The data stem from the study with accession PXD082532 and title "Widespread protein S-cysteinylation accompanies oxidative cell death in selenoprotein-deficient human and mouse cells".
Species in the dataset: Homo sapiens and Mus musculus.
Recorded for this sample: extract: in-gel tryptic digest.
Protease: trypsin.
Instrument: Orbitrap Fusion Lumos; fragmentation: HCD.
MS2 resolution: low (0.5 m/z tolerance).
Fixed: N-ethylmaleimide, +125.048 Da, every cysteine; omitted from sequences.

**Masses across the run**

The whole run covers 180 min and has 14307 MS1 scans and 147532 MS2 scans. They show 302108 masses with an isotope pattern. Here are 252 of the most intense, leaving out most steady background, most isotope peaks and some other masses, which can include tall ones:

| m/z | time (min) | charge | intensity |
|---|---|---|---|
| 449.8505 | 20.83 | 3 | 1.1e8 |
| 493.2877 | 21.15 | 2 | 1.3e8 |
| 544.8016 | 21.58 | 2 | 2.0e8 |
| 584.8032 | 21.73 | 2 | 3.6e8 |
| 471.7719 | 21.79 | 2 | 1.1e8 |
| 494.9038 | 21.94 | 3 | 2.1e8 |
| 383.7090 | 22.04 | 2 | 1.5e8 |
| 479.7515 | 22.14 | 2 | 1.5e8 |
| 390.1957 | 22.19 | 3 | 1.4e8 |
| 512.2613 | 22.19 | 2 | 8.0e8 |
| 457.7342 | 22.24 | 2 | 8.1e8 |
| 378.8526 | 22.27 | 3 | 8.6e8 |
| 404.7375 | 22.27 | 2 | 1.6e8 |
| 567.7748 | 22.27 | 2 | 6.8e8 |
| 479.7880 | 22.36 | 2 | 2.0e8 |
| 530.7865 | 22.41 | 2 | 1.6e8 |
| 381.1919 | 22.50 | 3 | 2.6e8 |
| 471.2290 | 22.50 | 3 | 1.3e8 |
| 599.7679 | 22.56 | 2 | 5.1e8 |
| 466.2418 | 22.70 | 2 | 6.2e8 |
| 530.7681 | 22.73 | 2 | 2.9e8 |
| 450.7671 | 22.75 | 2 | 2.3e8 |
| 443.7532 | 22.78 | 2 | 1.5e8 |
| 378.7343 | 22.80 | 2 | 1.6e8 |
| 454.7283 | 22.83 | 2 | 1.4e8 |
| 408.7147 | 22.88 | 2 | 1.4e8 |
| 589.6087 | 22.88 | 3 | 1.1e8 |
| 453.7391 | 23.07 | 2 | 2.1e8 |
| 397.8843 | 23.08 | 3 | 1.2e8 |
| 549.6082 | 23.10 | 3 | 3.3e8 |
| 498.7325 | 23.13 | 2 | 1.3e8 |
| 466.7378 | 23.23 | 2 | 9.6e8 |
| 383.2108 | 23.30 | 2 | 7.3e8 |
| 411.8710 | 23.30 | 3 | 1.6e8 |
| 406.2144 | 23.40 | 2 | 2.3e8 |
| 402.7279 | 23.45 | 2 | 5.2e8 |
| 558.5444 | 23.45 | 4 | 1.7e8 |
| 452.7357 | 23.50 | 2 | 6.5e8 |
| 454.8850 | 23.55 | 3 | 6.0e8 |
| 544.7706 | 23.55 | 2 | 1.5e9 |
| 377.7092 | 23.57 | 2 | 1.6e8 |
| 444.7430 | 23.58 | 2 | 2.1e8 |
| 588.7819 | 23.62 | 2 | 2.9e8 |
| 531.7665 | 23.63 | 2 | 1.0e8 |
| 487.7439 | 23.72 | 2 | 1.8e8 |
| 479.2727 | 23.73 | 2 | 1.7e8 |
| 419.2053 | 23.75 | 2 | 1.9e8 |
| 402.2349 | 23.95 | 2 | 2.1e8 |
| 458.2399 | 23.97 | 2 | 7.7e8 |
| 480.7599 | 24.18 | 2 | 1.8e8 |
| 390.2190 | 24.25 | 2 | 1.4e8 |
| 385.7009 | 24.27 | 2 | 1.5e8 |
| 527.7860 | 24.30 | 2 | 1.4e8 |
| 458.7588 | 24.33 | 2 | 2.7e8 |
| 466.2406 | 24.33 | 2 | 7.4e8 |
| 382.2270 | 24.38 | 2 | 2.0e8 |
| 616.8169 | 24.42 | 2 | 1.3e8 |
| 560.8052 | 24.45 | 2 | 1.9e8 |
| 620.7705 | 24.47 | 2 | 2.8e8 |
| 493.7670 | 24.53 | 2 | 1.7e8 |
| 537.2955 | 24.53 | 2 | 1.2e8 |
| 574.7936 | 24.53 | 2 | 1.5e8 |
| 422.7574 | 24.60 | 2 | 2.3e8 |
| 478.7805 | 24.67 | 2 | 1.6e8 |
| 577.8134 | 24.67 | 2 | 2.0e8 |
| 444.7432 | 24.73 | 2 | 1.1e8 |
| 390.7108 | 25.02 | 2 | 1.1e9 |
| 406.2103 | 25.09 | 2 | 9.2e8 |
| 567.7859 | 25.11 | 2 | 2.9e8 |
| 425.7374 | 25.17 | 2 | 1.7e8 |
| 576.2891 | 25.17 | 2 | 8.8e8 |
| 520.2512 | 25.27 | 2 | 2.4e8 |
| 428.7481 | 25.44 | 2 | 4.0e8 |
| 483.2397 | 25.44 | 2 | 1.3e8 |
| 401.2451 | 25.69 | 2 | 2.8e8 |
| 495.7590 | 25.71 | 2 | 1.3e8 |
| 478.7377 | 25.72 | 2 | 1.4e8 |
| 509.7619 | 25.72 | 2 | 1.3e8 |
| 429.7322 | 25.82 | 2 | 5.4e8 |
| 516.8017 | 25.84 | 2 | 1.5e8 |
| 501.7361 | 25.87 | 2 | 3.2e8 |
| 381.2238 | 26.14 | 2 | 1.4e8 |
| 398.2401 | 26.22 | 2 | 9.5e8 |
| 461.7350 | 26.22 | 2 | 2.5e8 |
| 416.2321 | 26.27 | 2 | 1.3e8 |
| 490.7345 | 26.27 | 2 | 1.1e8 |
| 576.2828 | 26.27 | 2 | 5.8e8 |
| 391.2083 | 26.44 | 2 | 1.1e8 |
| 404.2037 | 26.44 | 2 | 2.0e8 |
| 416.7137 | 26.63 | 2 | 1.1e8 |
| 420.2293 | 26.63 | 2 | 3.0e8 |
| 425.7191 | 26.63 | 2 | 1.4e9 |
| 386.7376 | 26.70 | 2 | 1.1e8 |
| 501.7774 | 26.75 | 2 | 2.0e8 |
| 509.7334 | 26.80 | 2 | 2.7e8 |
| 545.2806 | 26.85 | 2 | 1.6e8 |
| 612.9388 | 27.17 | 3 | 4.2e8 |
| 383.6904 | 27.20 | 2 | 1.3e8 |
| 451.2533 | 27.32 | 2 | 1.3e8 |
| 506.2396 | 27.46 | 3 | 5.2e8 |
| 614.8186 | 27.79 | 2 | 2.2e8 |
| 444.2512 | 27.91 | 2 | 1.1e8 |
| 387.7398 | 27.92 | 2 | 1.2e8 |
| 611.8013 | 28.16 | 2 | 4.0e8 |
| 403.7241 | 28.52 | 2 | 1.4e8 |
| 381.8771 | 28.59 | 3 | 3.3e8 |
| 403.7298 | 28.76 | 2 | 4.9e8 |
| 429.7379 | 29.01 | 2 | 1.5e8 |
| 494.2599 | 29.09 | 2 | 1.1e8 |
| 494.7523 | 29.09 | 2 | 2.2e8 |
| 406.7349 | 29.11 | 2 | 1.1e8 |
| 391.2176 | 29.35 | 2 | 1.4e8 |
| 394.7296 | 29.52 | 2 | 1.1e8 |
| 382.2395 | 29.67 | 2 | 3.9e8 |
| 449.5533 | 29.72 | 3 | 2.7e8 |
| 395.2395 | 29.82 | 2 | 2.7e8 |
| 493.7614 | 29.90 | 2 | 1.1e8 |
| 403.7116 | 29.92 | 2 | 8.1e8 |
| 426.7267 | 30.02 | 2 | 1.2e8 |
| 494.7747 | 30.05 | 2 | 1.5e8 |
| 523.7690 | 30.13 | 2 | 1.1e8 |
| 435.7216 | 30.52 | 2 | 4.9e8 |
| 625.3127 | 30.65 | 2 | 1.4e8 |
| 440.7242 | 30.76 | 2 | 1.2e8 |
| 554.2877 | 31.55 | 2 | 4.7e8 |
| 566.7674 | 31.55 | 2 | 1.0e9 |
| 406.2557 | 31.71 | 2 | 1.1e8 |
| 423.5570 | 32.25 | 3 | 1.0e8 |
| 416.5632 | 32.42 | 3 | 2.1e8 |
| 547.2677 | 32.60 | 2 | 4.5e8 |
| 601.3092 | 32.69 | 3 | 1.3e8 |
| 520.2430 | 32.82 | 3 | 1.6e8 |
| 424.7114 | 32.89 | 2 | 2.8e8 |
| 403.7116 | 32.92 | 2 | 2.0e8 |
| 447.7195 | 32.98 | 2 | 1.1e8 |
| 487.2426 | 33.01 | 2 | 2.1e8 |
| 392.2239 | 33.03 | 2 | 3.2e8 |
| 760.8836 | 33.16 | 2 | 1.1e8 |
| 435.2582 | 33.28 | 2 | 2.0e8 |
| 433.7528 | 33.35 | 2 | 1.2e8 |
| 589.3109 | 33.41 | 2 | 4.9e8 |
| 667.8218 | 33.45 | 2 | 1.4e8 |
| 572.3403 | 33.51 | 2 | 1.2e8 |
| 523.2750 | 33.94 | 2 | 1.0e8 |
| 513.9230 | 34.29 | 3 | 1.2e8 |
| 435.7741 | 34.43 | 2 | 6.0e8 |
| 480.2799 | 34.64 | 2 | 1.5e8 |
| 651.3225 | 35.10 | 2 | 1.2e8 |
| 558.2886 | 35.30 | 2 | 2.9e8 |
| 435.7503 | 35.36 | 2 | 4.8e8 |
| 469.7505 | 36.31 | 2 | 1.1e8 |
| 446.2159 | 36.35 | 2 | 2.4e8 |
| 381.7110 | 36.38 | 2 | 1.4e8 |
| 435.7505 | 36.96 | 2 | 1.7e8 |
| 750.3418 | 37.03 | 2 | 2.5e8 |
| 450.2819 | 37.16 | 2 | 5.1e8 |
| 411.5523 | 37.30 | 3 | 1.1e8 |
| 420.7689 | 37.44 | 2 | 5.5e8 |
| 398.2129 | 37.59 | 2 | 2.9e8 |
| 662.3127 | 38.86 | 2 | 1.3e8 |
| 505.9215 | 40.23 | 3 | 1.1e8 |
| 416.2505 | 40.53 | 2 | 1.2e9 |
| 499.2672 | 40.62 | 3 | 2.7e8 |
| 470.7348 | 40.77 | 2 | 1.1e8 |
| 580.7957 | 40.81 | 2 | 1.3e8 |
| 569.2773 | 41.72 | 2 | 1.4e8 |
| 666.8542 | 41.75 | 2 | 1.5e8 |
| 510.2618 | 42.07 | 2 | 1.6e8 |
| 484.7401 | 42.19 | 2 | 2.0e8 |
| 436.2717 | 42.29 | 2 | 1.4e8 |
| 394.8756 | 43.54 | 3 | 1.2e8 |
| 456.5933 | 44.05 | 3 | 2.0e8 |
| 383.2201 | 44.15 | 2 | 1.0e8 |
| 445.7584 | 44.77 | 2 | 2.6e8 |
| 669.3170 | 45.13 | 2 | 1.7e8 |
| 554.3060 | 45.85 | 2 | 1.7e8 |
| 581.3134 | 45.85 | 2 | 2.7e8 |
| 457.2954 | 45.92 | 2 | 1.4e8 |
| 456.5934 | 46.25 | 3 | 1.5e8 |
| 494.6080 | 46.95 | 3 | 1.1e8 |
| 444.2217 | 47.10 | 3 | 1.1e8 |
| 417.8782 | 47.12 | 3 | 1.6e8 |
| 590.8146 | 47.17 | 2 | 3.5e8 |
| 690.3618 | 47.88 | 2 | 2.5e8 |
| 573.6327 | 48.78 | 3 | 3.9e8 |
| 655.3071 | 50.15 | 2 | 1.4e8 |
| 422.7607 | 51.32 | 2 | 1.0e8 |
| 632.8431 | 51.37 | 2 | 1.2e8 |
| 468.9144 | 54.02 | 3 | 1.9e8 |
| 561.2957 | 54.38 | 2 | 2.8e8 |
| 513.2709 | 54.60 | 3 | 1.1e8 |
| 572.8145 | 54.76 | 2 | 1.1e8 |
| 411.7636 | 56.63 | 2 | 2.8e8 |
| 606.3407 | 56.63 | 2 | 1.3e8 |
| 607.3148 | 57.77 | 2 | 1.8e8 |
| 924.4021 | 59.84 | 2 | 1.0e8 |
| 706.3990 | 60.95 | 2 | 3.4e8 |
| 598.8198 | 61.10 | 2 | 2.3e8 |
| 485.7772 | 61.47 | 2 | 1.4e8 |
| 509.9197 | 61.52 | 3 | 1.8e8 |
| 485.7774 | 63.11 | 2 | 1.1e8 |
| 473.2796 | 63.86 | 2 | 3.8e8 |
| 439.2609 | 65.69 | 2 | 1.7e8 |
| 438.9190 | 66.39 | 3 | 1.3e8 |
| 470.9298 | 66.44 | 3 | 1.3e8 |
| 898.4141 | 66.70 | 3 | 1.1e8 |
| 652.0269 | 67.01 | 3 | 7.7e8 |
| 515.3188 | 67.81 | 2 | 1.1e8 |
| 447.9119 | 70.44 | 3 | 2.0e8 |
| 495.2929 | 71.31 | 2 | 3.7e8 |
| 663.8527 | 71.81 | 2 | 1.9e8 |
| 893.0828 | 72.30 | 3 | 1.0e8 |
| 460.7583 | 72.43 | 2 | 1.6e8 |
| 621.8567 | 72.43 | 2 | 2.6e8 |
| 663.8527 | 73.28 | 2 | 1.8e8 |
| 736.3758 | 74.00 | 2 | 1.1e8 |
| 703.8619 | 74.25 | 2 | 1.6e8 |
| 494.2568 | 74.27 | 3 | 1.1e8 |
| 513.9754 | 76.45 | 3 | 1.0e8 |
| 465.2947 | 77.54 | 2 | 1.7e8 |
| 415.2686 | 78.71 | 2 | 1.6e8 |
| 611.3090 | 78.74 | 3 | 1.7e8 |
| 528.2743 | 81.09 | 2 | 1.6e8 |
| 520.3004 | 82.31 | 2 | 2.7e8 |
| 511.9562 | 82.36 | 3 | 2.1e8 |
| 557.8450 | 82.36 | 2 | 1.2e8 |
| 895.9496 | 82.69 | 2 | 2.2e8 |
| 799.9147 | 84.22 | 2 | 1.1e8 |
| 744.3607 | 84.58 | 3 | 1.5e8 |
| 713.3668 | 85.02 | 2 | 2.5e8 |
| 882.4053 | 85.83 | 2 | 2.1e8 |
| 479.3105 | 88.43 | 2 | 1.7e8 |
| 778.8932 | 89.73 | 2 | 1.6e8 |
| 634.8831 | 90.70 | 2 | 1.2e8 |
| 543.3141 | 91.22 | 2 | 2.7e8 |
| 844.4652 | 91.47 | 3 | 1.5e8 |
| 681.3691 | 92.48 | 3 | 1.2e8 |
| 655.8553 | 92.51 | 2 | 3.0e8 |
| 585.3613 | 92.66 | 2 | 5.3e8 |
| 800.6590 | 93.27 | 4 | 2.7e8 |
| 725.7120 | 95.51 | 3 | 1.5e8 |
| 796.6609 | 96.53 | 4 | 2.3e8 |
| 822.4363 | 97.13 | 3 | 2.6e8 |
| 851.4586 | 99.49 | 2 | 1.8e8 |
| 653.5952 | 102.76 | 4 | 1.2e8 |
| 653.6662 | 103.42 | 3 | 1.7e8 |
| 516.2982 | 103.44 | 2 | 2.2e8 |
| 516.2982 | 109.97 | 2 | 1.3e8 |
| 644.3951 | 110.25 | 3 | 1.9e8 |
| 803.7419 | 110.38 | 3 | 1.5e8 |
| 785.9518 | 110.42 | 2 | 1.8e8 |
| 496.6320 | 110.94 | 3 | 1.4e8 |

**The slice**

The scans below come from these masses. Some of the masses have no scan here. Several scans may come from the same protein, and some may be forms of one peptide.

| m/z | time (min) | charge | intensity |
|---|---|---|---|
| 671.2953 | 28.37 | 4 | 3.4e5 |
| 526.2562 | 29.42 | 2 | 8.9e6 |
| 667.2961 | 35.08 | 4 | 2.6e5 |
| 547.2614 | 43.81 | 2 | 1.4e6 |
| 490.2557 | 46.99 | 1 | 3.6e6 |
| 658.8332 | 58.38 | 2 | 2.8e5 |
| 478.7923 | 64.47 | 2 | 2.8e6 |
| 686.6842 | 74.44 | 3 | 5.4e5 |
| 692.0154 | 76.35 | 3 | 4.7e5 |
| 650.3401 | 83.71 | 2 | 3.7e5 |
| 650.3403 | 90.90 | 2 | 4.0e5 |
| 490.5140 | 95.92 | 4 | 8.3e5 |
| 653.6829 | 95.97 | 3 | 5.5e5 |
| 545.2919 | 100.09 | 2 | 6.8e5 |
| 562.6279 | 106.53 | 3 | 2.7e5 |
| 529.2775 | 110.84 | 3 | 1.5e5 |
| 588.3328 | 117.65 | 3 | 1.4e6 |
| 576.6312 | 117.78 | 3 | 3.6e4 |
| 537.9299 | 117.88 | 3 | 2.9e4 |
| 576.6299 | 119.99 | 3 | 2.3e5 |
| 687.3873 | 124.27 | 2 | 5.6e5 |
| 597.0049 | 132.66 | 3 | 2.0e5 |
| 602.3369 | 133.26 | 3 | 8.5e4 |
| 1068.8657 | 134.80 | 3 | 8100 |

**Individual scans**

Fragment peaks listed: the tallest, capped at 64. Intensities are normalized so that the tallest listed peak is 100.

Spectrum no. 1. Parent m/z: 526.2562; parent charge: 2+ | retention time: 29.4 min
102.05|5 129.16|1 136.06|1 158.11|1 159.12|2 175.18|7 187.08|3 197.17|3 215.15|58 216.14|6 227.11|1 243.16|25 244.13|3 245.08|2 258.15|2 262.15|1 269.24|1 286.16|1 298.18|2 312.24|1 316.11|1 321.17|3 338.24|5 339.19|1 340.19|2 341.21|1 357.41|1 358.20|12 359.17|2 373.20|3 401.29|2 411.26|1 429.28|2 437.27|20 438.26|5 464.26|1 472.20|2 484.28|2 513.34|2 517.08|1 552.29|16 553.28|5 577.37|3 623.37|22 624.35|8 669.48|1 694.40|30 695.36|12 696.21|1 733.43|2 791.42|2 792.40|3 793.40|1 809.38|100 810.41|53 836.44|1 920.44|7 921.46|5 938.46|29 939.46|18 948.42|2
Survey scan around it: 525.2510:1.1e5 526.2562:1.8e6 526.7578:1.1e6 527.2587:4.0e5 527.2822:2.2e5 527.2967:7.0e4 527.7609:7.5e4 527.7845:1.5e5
Peptide: LEDAADVYR
Certainty: high
Identified fragments: 809.38 is y7, 215.15 is a2, 810.41 is y7 iso1, 694.40 is y6, 938.46 is y8, 243.16 is b2, 623.37 is y5, 437.27 is y3, 939.46 is y8 iso1, 552.29 is y4, 695.36 is y6 iso1, 358.20 is b3, 624.35 is y5 iso1, 175.18 is y1, 920.44 is y8-H2O, 338.24 is y2, 553.28 is y4 iso1, 438.26 is y3 iso1, 321.17 is y2-NH3, 792.40 is y7-NH3, 359.17 is b3 iso1, 793.40 is y7-NH3 iso1

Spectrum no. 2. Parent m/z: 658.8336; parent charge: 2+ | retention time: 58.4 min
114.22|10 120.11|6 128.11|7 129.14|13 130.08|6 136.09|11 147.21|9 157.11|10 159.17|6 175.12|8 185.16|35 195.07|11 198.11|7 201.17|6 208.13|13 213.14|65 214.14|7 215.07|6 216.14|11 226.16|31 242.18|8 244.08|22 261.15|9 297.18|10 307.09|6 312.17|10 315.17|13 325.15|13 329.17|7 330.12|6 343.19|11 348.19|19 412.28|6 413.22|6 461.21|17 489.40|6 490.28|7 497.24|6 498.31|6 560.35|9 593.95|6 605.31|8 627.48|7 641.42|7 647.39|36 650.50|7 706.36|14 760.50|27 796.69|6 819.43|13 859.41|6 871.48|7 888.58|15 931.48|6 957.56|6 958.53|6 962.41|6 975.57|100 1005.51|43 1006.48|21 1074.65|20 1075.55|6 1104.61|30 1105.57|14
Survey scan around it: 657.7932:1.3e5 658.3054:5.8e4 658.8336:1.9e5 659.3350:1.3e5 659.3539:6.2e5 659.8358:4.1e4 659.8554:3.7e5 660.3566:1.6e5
Peptide: (ac)-VAVGELTDEDVK
Certainty: medium
Identified fragments: 213.14 is b2, 1005.51 is y9, 185.16 is a2, 1104.61 is y10, 1006.48 is y9 iso1, 1105.57 is y10 iso1, 706.36 is y6, 129.14 is y1-H2O, 819.43 is y7, 343.19 is y3-H2O, 195.07 is b2-H2O, 114.22 is a1, 312.17 is b3, 147.21 is y1, 605.31 is y5, 490.28 is y4, 931.48 is y8-NH3, 498.31 is b5

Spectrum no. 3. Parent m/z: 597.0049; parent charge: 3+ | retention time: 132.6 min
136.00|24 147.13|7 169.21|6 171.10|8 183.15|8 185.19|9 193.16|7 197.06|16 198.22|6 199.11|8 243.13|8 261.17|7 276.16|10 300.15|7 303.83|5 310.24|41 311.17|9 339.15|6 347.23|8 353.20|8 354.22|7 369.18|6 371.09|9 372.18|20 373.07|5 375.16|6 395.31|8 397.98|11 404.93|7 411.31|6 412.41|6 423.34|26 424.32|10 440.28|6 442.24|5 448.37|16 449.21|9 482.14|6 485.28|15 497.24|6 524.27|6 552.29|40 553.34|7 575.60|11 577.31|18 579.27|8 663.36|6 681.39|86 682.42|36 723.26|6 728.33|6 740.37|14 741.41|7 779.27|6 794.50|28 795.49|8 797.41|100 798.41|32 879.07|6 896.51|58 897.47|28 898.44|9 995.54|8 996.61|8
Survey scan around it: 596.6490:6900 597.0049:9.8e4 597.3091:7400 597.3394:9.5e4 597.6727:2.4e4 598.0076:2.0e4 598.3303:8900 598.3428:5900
Peptide: (+26)-VAIIEELVVGYETSLK
Certainty: fairly high
Identified fragments: 797.41 is y7, 681.39 is b6, 896.51 is y8, 310.24 is b3, 552.29 is b5, 682.42 is b6 iso1, 798.41 is y7 iso1, 897.47 is y8 iso1, 794.50 is b7, 423.34 is b4, 136.00 is Imm-Y, 577.31 is y5, 448.37 is y4, 197.06 is b2, 740.37 is y6, 397.98 is b7++, 424.32 is b4 iso1, 995.54 is y9, 795.49 is b7 iso1, 395.31 is a4, 243.13 is y2-NH3, 347.23 is y3, 147.13 is y1, 741.41 is y6 iso1, 553.34 is b5 iso1, 663.36 is b6-H2O, 169.21 is a2

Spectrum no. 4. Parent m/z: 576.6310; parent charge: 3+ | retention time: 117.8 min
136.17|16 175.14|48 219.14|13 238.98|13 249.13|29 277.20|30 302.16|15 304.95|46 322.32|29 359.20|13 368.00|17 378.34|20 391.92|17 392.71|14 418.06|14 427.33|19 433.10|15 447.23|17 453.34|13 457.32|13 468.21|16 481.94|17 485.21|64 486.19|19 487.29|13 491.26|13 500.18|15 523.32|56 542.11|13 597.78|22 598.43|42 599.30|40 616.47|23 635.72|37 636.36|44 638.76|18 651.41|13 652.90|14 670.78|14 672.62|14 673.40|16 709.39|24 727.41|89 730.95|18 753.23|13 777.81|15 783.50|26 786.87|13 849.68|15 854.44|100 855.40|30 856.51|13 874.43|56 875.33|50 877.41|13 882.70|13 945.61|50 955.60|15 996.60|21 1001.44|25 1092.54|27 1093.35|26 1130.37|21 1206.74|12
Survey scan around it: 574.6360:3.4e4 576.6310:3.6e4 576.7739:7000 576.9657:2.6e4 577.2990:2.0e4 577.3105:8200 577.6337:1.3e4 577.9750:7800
Peptide: (ac)-IETHLFAFEIYFR
Certainty: fairly high
Identified fragments: 854.44 is b7, 727.41 is y5, 485.21 is y3, 523.32 is b4, 874.43 is y6, 945.61 is y7, 175.14 is y1, 636.36 is b5, 598.43 is y4, 855.40 is b7 iso1, 322.32 is y2, 1092.54 is y8, 783.50 is b6, 1001.44 is b8, 709.39 is y5-H2O, 486.19 is y3 iso1, 468.21 is y3-NH3, 136.17 is Imm-Y, 786.87 is y12++

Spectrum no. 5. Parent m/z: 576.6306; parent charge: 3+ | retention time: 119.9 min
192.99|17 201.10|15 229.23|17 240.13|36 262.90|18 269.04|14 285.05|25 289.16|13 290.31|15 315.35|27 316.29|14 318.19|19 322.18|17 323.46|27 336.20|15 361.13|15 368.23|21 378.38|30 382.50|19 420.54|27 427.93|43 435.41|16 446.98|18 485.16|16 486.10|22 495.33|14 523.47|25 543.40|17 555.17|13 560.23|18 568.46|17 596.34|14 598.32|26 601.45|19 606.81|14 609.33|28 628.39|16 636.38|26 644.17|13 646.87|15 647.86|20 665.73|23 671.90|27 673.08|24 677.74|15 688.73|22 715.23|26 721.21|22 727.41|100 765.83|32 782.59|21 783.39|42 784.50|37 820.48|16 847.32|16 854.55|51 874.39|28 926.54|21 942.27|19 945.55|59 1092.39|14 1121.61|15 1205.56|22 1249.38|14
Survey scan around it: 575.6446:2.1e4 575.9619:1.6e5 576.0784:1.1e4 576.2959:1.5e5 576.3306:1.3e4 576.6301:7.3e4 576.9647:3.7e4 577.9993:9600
Same precursor as scan 4, but 2 min later. The peaks in common include that scan's b7, y2, y3, y4, y5, y6, y7 and y8.
Peptide: (ac)-IETHLFAFEIYFR
Certainty: fairly high
Identified fragments: 727.41 is y5, 945.55 is y7, 854.55 is b7, 427.93 is b7++, 783.39 is b6, 874.39 is y6, 671.90 is y10++, 636.38 is b5, 598.32 is y4, 285.05 is b2, 1205.56 is y9, 368.23 is b3-H2O, 322.18 is y2, 485.16 is y3, 1092.39 is y8

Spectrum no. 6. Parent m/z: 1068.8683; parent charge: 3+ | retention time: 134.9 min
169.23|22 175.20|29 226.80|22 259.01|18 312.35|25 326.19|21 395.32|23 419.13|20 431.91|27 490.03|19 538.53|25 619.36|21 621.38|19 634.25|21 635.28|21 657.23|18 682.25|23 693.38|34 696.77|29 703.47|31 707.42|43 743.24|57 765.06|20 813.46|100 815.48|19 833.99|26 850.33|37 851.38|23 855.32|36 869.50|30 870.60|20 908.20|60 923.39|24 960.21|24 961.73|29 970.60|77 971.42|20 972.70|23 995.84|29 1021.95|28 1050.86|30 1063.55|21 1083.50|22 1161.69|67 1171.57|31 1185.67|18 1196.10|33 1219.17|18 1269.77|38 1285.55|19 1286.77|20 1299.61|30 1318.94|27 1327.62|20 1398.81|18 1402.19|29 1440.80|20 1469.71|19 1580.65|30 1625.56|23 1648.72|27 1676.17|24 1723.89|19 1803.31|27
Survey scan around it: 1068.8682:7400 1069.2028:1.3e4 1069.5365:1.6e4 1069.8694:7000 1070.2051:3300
Peptide: no reliable match

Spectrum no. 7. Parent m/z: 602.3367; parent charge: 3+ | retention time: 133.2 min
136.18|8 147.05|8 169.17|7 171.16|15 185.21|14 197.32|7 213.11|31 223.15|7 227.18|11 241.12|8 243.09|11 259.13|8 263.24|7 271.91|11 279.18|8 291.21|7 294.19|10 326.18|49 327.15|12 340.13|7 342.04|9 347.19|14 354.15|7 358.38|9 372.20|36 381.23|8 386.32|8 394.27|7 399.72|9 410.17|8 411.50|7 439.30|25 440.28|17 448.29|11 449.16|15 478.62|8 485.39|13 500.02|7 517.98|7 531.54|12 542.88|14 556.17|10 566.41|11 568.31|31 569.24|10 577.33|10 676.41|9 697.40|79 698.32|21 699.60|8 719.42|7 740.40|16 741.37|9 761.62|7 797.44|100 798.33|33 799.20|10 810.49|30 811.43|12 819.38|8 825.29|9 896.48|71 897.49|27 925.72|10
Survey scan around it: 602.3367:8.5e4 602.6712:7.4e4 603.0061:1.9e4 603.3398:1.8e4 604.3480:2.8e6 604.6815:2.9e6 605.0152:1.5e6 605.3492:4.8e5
Against scan 3, the neutral mass is about 16.00 Da heavier. Recurring here: scan 3's y1, y3, y4, y5, y6, y7 and y8. Shifted by that mass: scan 3's b2 to 213.11, b3 to 326.18, b4 to 439.30, b5 to 568.31, b6 to 697.40.
Peptide: (ac)-VAIIEELVVGYETSLK
Certainty: fairly high
Identified fragments: 797.44 is y7, 697.40 is b6, 896.48 is y8, 326.18 is b3, 798.33 is y7 iso1, 568.31 is b5, 213.11 is b2, 810.49 is b7, 897.49 is y8 iso1, 439.30 is b4, 698.32 is b6 iso1, 740.40 is y6, 347.19 is y3, 185.21 is a2, 811.43 is b7 iso1, 448.29 is y4, 569.24 is b5 iso1, 577.33 is y5, 741.37 is y6 iso1, 136.18 is Imm-Y, 147.05 is y1

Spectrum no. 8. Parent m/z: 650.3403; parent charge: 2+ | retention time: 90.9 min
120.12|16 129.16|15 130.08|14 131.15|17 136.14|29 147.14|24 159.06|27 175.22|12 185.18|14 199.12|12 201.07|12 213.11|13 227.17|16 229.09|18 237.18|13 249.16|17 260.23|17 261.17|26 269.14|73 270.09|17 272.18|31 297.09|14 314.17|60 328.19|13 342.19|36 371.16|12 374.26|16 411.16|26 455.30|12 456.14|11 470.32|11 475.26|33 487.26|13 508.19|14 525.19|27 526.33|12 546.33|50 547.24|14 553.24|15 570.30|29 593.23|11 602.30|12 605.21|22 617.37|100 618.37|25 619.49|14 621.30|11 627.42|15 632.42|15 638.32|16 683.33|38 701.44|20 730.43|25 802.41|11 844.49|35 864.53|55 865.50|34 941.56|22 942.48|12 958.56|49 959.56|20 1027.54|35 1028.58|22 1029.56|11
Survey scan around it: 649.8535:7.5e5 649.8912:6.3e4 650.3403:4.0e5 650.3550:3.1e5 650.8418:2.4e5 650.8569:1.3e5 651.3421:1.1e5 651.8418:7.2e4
Peptide: CLNNLAASQLK
Certainty: high
Identified fragments: 617.37 is y6, 314.17 is a2, 546.33 is y5, 958.56 is y9, 683.33 is b5, 342.19 is b2, 844.49 is y8, 475.26 is y4, 570.30 is b4, 618.37 is y6 iso1, 730.43 is y7, 147.14 is y1, 941.56 is y9-NH3, 959.56 is y9 iso1, 260.23 is y2, 553.24 is b4-NH3, 129.16 is y1-H2O, 547.24 is y5 iso1, 201.07 is a1, 942.48 is y9-NH3 iso1

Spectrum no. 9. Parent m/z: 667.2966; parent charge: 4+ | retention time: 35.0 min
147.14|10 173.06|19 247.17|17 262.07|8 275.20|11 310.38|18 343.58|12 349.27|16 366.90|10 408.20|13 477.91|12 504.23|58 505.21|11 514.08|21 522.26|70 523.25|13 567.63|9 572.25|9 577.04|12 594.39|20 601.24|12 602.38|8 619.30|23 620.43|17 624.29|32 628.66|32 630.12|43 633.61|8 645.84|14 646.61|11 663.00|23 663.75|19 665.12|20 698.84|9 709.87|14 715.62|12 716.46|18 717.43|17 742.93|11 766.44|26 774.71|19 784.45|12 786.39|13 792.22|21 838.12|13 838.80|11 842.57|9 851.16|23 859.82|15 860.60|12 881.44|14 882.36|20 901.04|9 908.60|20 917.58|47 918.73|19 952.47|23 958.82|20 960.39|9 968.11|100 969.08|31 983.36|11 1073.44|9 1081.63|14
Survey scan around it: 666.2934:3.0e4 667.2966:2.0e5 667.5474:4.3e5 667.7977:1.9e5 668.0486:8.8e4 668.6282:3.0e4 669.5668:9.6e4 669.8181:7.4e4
Peptide: (ac)-LHDNPLTDENKEHEADTANMSDK
Certainty: fairly high
Identified fragments: 968.11 is y17++, 522.26 is b4, 504.23 is b4-H2O, 917.58 is y16++, 766.44 is y7, 619.30 is b5, 663.00 is p-H2O++++, 952.47 is y9, 594.39 is y5, 310.38 is b5++, 349.27 is y3, 859.82 is y15++, 881.44 is y8, 1081.63 is y10, 408.20 is b3, 523.25 is b4 iso1, 784.45 is b13-H2O++, 275.20 is b2-H2O, 366.90 is b6++, 147.14 is y1, 262.07 is y2 or b4++

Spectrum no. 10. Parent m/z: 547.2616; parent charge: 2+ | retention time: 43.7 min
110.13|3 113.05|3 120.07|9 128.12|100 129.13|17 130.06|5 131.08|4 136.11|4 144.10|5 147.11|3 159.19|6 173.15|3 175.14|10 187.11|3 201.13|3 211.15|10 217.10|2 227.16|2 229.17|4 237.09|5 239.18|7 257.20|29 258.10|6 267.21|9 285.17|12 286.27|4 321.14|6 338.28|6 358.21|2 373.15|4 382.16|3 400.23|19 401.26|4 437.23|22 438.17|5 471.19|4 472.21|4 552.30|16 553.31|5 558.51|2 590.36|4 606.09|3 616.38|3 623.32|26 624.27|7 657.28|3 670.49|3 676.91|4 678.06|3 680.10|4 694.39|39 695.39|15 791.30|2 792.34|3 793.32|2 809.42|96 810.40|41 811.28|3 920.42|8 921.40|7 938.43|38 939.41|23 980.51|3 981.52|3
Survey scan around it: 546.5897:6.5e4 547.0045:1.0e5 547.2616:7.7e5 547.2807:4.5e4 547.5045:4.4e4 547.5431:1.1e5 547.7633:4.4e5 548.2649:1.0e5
Compared with scan 1, the neutral mass is about 42.01 Da heavier. Shared peaks include scan 1's y1, y2, y3, y4, y5, y6, y7 and y8. Moved by the same mass: scan 1's b2 to 285.17, b3 to 400.23.
Peptide: (ac)-LEDAADVYR
Certainty: medium
Identified fragments: 128.12 is a1, 809.42 is y7, 810.40 is y7 iso1, 694.39 is y6, 938.43 is y8, 257.20 is a2, 623.32 is y5, 939.41 is y8 iso1, 437.23 is y3, 400.23 is b3, 552.30 is y4, 695.39 is y6 iso1, 285.17 is b2, 175.14 is y1, 267.21 is b2-H2O, 920.42 is y8-H2O, 624.27 is y5 iso1, 338.28 is y2, 321.14 is y2-NH3, 553.31 is y4 iso1, 438.17 is y3 iso1, 471.19 is b4, 401.26 is b3 iso1, 136.11 is Imm-Y, 382.16 is b3-H2O, 657.28 is b6, 792.34 is y7-NH3, 791.30 is y7-H2O

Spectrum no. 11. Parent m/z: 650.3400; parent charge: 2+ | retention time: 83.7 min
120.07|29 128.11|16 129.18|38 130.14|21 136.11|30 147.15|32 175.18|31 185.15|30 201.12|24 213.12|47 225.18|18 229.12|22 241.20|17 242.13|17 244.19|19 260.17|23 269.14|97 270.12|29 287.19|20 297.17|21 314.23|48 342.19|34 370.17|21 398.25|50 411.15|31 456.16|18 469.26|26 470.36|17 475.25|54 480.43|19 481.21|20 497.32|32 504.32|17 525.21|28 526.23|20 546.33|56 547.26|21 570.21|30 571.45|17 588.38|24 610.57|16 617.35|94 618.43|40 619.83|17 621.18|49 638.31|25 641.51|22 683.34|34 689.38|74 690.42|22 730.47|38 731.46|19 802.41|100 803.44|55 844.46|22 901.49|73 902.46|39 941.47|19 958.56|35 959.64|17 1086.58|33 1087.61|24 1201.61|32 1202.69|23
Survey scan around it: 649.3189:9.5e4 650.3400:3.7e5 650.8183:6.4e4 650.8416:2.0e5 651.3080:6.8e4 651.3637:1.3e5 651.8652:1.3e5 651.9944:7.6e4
Same precursor as scan 8, but 7 min earlier. Recurring here: that scan's y1, y2, y4, y5, y6, y7, y8 and y9.
Peptide: CLNNLAASQLK
Certainty: high
Identified fragments: 617.35 is y6, 546.33 is y5, 475.25 is y4, 314.23 is a2, 618.43 is y6 iso1, 129.18 is y1-H2O, 730.47 is y7, 958.56 is y9, 683.34 is b5, 342.19 is b2, 147.15 is y1, 570.21 is b4, 201.12 is a1, 260.17 is y2, 844.46 is y8, 641.51 is p-H2O++, 370.17 is y3-H2O, 547.26 is y5 iso1, 731.46 is y7 iso1, 456.16 is b3, 959.64 is y9 iso1

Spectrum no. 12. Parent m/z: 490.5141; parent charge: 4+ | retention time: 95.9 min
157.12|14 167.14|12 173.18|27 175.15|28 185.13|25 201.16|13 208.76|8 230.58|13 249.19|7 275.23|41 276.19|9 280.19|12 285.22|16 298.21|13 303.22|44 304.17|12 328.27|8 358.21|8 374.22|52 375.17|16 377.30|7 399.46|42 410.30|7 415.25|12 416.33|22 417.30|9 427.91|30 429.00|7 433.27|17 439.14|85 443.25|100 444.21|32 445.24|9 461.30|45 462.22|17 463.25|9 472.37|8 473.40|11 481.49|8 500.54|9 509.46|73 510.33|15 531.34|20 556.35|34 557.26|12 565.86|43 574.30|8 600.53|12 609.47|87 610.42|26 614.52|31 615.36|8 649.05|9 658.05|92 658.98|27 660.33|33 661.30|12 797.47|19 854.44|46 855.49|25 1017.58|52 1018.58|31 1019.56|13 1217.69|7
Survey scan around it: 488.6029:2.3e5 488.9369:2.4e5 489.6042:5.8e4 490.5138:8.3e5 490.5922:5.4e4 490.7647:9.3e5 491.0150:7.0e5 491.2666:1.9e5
Peptide: (ac)-IFASIAPSIYGHEDIKR
Certainty: fairly high
Identified fragments: 443.25 is b4-H2O, 658.05 is y11++, 609.47 is y10++, 439.14 is y11+++, 509.46 is y8++, 374.22 is b3, 1017.58 is y8, 854.44 is y7, 461.30 is b4, 303.22 is y2 or b2, 565.86 is y9++, 399.46 is y6++, 275.23 is a2, 556.35 is b5-H2O, 660.33 is y5, 444.21 is b4-H2O iso1, 1018.58 is y8 iso1, 427.91 is y7++, 175.15 is y1, 855.49 is y7 iso1, 416.33 is y3, 531.34 is y4, 797.47 is y6, 462.22 is b4 iso1, 285.22 is b2-H2O or y2-H2O, 375.17 is b3 iso1, 157.12 is y1-H2O, 557.26 is b5-H2O iso1, 600.53 is y10-H2O++, 415.25 is b8++, 661.30 is y5 iso1, 500.54 is y13+++ or y8-H2O++, 649.05 is y11-H2O++, 574.30 is b5, 208.76 is y3++, 1217.69 is y10

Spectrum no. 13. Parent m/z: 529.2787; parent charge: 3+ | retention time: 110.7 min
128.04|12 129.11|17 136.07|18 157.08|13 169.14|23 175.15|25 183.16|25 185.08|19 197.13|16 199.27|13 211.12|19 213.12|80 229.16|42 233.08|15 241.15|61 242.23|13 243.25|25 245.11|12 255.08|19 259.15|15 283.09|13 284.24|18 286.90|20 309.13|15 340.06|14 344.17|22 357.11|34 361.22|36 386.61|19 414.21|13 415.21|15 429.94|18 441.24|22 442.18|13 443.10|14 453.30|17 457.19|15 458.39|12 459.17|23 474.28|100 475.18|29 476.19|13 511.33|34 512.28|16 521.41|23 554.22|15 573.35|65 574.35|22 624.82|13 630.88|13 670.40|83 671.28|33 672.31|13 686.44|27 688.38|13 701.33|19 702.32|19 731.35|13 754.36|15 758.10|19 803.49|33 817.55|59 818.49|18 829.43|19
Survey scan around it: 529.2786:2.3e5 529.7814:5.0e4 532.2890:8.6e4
Peptide: (ac)-EWTLEAGALVLADR
Certainty: medium
Identified fragments: 474.28 is y4, 573.35 is y5, 361.22 is y3, 475.18 is y4 iso1, 686.44 is y6, 175.15 is y1, 459.17 is b3, 574.35 is y5 iso1, 829.43 is b7, 701.33 is b5, 754.36 is b6-H2O, 415.21 is b7++, 157.08 is y1-H2O

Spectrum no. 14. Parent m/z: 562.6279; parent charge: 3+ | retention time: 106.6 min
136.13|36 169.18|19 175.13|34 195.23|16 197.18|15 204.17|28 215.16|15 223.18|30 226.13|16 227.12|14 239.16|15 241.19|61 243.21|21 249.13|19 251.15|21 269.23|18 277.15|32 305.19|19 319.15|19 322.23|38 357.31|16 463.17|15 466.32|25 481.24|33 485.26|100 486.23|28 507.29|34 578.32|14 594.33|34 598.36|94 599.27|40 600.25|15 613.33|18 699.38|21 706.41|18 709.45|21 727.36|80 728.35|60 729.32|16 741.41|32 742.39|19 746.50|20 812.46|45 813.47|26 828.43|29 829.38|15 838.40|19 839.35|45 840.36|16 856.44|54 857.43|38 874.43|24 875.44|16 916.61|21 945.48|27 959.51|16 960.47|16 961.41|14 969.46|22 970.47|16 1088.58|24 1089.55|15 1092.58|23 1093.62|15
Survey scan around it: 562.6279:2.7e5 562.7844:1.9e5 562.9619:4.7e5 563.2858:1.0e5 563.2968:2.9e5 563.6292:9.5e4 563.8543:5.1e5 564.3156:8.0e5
Compared with scan 5, the neutral mass is about 42.01 Da lighter. The peaks in common include scan 5's y2, y3, y4, y5, y6, y7 and y8. Shifted by that mass: scan 5's b5 to 594.33, b6 to 741.41, b7 to 812.46.
Peptide: IETHLFAFEIYFR
Certainty: high
Identified fragments: 485.26 is y3, 598.36 is y4, 727.36 is y5, 241.19 is b4++, 812.46 is b7, 599.27 is y4 iso1, 322.23 is y2, 136.13 is Imm-Y, 594.33 is b5, 175.13 is y1, 481.24 is b4, 741.41 is b6, 486.23 is y3 iso1, 945.48 is y7, 813.47 is b7 iso1, 1088.58 is b9, 874.43 is y6, 1092.58 is y8, 243.21 is b2 or y3++, 305.19 is y2-NH3, 742.39 is b6 iso1, 959.51 is b8, 875.44 is y6 iso1, 215.16 is a2, 463.17 is b4-H2O, 1089.55 is b9 iso1, 1093.62 is y8 iso1

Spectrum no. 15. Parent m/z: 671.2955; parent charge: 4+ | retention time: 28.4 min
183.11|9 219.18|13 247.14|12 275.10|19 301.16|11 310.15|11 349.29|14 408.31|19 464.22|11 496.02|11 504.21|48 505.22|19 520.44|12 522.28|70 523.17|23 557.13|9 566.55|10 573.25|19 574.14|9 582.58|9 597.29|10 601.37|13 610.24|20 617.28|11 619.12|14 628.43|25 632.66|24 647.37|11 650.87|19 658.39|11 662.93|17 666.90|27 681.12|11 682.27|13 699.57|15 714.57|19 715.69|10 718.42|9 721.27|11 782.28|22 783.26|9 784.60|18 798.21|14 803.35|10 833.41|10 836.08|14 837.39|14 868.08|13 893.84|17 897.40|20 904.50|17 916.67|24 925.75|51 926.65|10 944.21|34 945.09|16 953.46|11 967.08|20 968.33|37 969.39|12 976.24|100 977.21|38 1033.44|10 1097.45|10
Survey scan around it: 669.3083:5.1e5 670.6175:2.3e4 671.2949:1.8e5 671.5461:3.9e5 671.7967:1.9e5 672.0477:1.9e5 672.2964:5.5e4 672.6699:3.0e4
Relative to scan 9, this peptide measures about 16.00 Da heavier. Shared peaks include scan 9's b3, b4, b5, b5++ and y3. Moved by the same mass: scan 9's y5 to 610.24, y7 to 782.28, y8 to 897.40, y9 to 968.33, y10 to 1097.45.
Peptide: (ac)-LHDNPLTDENKEHEADTANM(ox)SDK
Certainty: fairly high
Identified fragments: 976.24 is y17++, 522.28 is b4, 925.75 is y16++, 504.21 is b4-H2O, 968.33 is y9, 666.90 is p-H2O++++, 523.17 is b4 iso1, 782.28 is y7, 897.40 is y8, 610.24 is y5, 275.10 is b2-H2O, 408.31 is b3, 505.22 is b4-H2O iso1, 619.12 is b5, 349.29 is y3, 601.37 is b5-H2O, 868.08 is y15++, 682.27 is y12++, 969.39 is y9 iso1, 721.27 is y19+++, 681.12 is y6, 310.15 is b5++, 833.41 is b7, 803.35 is y14++, 1097.45 is y10, 783.26 is y7 iso1

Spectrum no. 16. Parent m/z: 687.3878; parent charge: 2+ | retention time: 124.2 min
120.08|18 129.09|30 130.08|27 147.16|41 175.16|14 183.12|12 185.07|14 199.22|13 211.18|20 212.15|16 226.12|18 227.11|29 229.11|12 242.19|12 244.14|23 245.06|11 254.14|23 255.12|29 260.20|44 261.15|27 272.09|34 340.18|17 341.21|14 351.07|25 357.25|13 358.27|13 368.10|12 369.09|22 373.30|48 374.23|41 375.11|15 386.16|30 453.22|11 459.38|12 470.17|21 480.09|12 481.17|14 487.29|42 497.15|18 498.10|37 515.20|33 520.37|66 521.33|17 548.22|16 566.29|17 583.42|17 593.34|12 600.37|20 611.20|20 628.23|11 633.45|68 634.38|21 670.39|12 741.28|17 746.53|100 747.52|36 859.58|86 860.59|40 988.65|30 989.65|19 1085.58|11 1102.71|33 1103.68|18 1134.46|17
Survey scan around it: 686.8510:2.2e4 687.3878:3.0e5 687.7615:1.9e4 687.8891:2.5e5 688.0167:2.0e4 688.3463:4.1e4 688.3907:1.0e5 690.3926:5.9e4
Peptide: no reliable match

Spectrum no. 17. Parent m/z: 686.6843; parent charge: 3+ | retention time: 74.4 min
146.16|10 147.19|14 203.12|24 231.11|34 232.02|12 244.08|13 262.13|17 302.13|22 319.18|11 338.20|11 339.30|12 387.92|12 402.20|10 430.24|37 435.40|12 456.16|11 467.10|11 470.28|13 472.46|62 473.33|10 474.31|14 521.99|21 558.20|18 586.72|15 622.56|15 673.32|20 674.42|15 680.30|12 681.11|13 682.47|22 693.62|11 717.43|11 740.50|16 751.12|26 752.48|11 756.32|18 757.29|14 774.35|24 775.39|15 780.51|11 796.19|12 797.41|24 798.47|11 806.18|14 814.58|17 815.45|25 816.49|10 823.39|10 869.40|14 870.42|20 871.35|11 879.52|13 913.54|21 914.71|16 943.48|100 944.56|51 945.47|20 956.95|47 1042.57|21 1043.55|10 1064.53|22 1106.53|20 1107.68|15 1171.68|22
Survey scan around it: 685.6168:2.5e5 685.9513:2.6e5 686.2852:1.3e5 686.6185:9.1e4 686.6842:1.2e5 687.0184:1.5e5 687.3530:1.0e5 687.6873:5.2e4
Peptide: (+26)-FGAQQDTIEVPEKDLVDK
Certainty: fairly high
Identified fragments: 943.48 is y8, 472.46 is y8++, 944.56 is y8 iso1, 956.95 is b17++, 430.24 is b4, 231.11 is b2, 751.12 is y13++, 774.35 is b7, 203.12 is a2, 302.13 is b3, 1171.68 is y10, 521.99 is y9++, 1042.57 is y9, 673.32 is b6, 558.20 is b5 or b10++, 756.32 is b7-H2O, 262.13 is y2, 775.39 is b7 iso1, 147.19 is y1, 474.31 is y4, 869.40 is b8-H2O, 244.08 is y2-H2O, 693.62 is y12++, 717.43 is y6, 1043.55 is y9 iso1, 146.16 is a1, 402.20 is a4

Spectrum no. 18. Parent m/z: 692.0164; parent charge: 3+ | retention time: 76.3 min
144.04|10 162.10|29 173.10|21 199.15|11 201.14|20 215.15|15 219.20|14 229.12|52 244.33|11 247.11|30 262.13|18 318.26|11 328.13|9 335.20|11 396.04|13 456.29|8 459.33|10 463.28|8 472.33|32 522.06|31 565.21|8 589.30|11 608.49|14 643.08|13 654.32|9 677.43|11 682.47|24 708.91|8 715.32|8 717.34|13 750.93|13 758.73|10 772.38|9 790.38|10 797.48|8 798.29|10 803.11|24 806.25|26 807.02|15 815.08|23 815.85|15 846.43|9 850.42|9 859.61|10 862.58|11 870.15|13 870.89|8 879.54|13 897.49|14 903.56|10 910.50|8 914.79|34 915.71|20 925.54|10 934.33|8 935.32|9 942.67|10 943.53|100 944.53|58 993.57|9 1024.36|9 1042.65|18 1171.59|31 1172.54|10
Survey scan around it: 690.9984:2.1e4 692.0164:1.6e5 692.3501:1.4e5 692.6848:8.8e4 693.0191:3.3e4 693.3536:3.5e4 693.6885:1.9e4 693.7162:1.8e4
Relative to scan 17, the neutral mass is about 16.00 Da heavier. Recurring here: scan 17's y2, y6, y8, y8++, y9, y9++, y10 and y13++. Shifted by that mass: that scan's b2 to 247.11, b3 to 318.26, b7 to 790.38.
Peptide: (ac)-FGAQQDTIEVPEKDLVDK
Certainty: fairly high
Identified fragments: 943.53 is y8, 944.53 is y8 iso1, 229.12 is b2-H2O, 914.79 is y16++, 472.33 is y8++, 1171.59 is y10, 522.06 is y9++, 247.11 is b2, 162.10 is a1, 815.08 is y14++, 1042.65 is y9, 262.13 is y2, 219.20 is a2, 750.93 is y13++, 643.08 is y11++, 717.34 is y6, 318.26 is b3, 589.30 is y5, 903.56 is b8, 925.54 is y8-H2O, 1172.54 is y10 iso1, 790.38 is b7, 772.38 is b7-H2O, 846.43 is y7, 456.29 is y4-H2O

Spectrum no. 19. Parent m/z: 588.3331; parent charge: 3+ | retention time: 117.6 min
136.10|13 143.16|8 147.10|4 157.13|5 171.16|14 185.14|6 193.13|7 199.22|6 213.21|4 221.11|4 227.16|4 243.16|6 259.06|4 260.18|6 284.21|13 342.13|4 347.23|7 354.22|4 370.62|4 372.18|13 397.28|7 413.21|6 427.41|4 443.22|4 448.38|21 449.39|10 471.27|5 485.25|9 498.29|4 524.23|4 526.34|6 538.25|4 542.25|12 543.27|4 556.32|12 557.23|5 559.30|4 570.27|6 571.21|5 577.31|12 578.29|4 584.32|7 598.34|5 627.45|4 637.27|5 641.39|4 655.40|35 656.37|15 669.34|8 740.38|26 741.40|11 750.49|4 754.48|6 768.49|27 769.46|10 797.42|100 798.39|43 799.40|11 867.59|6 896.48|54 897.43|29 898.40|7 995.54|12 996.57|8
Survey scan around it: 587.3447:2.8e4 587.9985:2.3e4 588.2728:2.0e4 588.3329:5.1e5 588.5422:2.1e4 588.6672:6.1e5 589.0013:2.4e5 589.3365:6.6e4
Against scan 3, the neutral mass is about 26.02 Da lighter. Recurring here: scan 3's y1, y3, y4, y5, y6, y7, y8 and y9. Shifted by that mass: scan 3's b2 to 171.16, b3 to 284.21, b4 to 397.28, b5 to 526.34, b6 to 655.40.
Peptide: VAIIEELVVGYETSLK
Certainty: high
Identified fragments: 797.42 is y7, 896.48 is y8, 798.39 is y7 iso1, 655.40 is b6, 897.43 is y8 iso1, 768.49 is b7, 740.38 is y6, 448.38 is y4, 656.37 is b6 iso1, 171.16 is b2, 136.10 is Imm-Y, 284.21 is b3, 995.54 is y9, 577.31 is y5, 741.40 is y6 iso1, 769.46 is b7 iso1, 143.16 is a2, 996.57 is y9 iso1, 397.28 is b4, 347.23 is y3, 243.16 is y2-NH3, 526.34 is b5, 260.18 is y2, 867.59 is b8, 578.29 is y5 iso1, 147.10 is y1, 559.30 is y5-H2O, 750.49 is b7-H2O

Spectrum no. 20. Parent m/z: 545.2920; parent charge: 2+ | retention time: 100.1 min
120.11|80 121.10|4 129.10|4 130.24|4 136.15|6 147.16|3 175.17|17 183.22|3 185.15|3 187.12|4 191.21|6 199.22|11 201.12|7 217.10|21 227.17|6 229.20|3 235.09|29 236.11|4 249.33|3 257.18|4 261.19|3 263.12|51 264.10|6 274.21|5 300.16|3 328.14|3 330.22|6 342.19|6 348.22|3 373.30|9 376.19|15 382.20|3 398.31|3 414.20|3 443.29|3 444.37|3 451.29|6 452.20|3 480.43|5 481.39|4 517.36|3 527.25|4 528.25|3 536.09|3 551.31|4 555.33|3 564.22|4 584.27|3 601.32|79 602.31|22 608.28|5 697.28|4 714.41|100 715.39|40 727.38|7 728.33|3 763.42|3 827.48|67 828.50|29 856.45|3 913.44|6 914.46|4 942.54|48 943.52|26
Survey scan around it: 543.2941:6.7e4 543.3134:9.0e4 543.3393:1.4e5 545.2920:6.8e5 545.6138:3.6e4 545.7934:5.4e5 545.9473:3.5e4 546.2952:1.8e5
Peptide: FDILCVVR
Certainty: high
Identified fragments: 714.41 is y5, 601.32 is y4, 827.48 is y6, 263.12 is b2, 942.54 is y7, 715.39 is y5 iso1, 828.50 is y6 iso1, 235.09 is a2, 943.52 is y7 iso1, 602.31 is y4 iso1, 175.17 is y1, 376.19 is b3, 373.30 is y3, 274.21 is y2, 257.18 is y2-NH3, 348.22 is a3, 584.27 is y4-NH3

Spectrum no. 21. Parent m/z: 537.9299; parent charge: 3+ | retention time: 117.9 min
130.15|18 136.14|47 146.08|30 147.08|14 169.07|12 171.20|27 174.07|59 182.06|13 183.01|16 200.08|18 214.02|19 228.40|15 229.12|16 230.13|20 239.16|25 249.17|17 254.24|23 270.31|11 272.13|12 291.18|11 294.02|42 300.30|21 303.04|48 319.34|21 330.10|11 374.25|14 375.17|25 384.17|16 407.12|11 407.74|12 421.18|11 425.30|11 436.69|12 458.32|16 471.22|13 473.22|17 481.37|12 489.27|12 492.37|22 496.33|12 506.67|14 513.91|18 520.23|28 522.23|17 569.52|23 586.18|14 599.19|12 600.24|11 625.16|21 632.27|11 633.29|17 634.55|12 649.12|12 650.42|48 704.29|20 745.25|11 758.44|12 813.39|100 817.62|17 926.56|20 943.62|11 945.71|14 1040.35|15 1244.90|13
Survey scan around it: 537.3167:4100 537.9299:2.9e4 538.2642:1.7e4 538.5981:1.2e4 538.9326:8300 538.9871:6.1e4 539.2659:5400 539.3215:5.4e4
Peptide: (ac)-MEAVVNLYQEVM(ox)K
Certainty: high
Identified fragments: 813.39 is y6, 174.07 is b1, 303.04 is b2, 650.42 is y5, 136.14 is Imm-Y, 294.02 is y2, 146.08 is a1, 375.17 is y3-H2O, 926.56 is y7, 130.15 is y1-NH3, 633.29 is y5-NH3, 473.22 is b4, 522.23 is y4, 1040.35 is y8, 374.25 is b3, 632.27 is y5-H2O, 407.12 is y6++

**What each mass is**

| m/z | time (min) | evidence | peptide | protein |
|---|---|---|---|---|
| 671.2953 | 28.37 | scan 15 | (ac)-LHDNPLTDENKEHEADTANM(ox)SDK | NAA15 |
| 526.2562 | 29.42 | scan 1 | LEDAADVYR | NAA15 |
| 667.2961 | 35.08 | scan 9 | (ac)-LHDNPLTDENKEHEADTANMSDK | NAA15 |
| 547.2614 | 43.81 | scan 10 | (ac)-LEDAADVYR (uncertain) | NAA15, if the peptide is right |
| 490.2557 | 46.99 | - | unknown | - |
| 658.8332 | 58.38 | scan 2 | (ac)-VAVGELTDEDVK (uncertain) | MCM2, if the peptide is right |
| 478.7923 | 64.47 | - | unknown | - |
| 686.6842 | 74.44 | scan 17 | (+26)-FGAQQDTIEVPEKDLVDK | MCM2 |
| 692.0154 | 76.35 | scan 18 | (ac)-FGAQQDTIEVPEKDLVDK | MCM2 |
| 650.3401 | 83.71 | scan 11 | CLNNLAASQLK | FKBP8 |
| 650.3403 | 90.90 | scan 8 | CLNNLAASQLK | FKBP8 |
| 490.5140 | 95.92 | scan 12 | (ac)-IFASIAPSIYGHEDIKR | MCM2 |
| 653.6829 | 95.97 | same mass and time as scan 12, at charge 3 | (ac)-IFASIAPSIYGHEDIKR | MCM2 |
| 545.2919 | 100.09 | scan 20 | FDILCVVR | MCM2 |
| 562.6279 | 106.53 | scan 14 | IETHLFAFEIYFR | NAA15 |
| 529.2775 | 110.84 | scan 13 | (ac)-EWTLEAGALVLADR (uncertain) | MCM2, if the peptide is right |
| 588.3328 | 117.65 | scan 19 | VAIIEELVVGYETSLK | NAA15 |
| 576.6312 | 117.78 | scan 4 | (ac)-IETHLFAFEIYFR | NAA15 |
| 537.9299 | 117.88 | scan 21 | (ac)-MEAVVNLYQEVM(ox)K | ELOVL1 |
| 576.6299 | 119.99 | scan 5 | (ac)-IETHLFAFEIYFR | NAA15 |
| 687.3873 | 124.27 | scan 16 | unknown | - |
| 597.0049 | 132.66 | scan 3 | (+26)-VAIIEELVVGYETSLK | NAA15 |
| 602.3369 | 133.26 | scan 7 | (ac)-VAIIEELVVGYETSLK | NAA15 |
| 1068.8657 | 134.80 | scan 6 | unknown | - |

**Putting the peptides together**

- Scans 1, 3, 4, 5, 7, 9, 14, 15 and 19: 4 peptides of N-alpha-acetyltransferase 15, NatA auxiliary subunit (NAA15, Q9BXJ9, Homo sapiens). These scans cover residues 240-248, 339-354, 568-590 and 672-684 of its 866 residues. Scan 10 may belong here too.
- Scans 12, 17, 18 and 20: 3 peptides of DNA replication licensing factor MCM2 (MCM2, P49736, Homo sapiens). These scans cover residues 477-493, 657-664 and 851-868 of its 904 residues. Scans 2 and 13 may belong here too.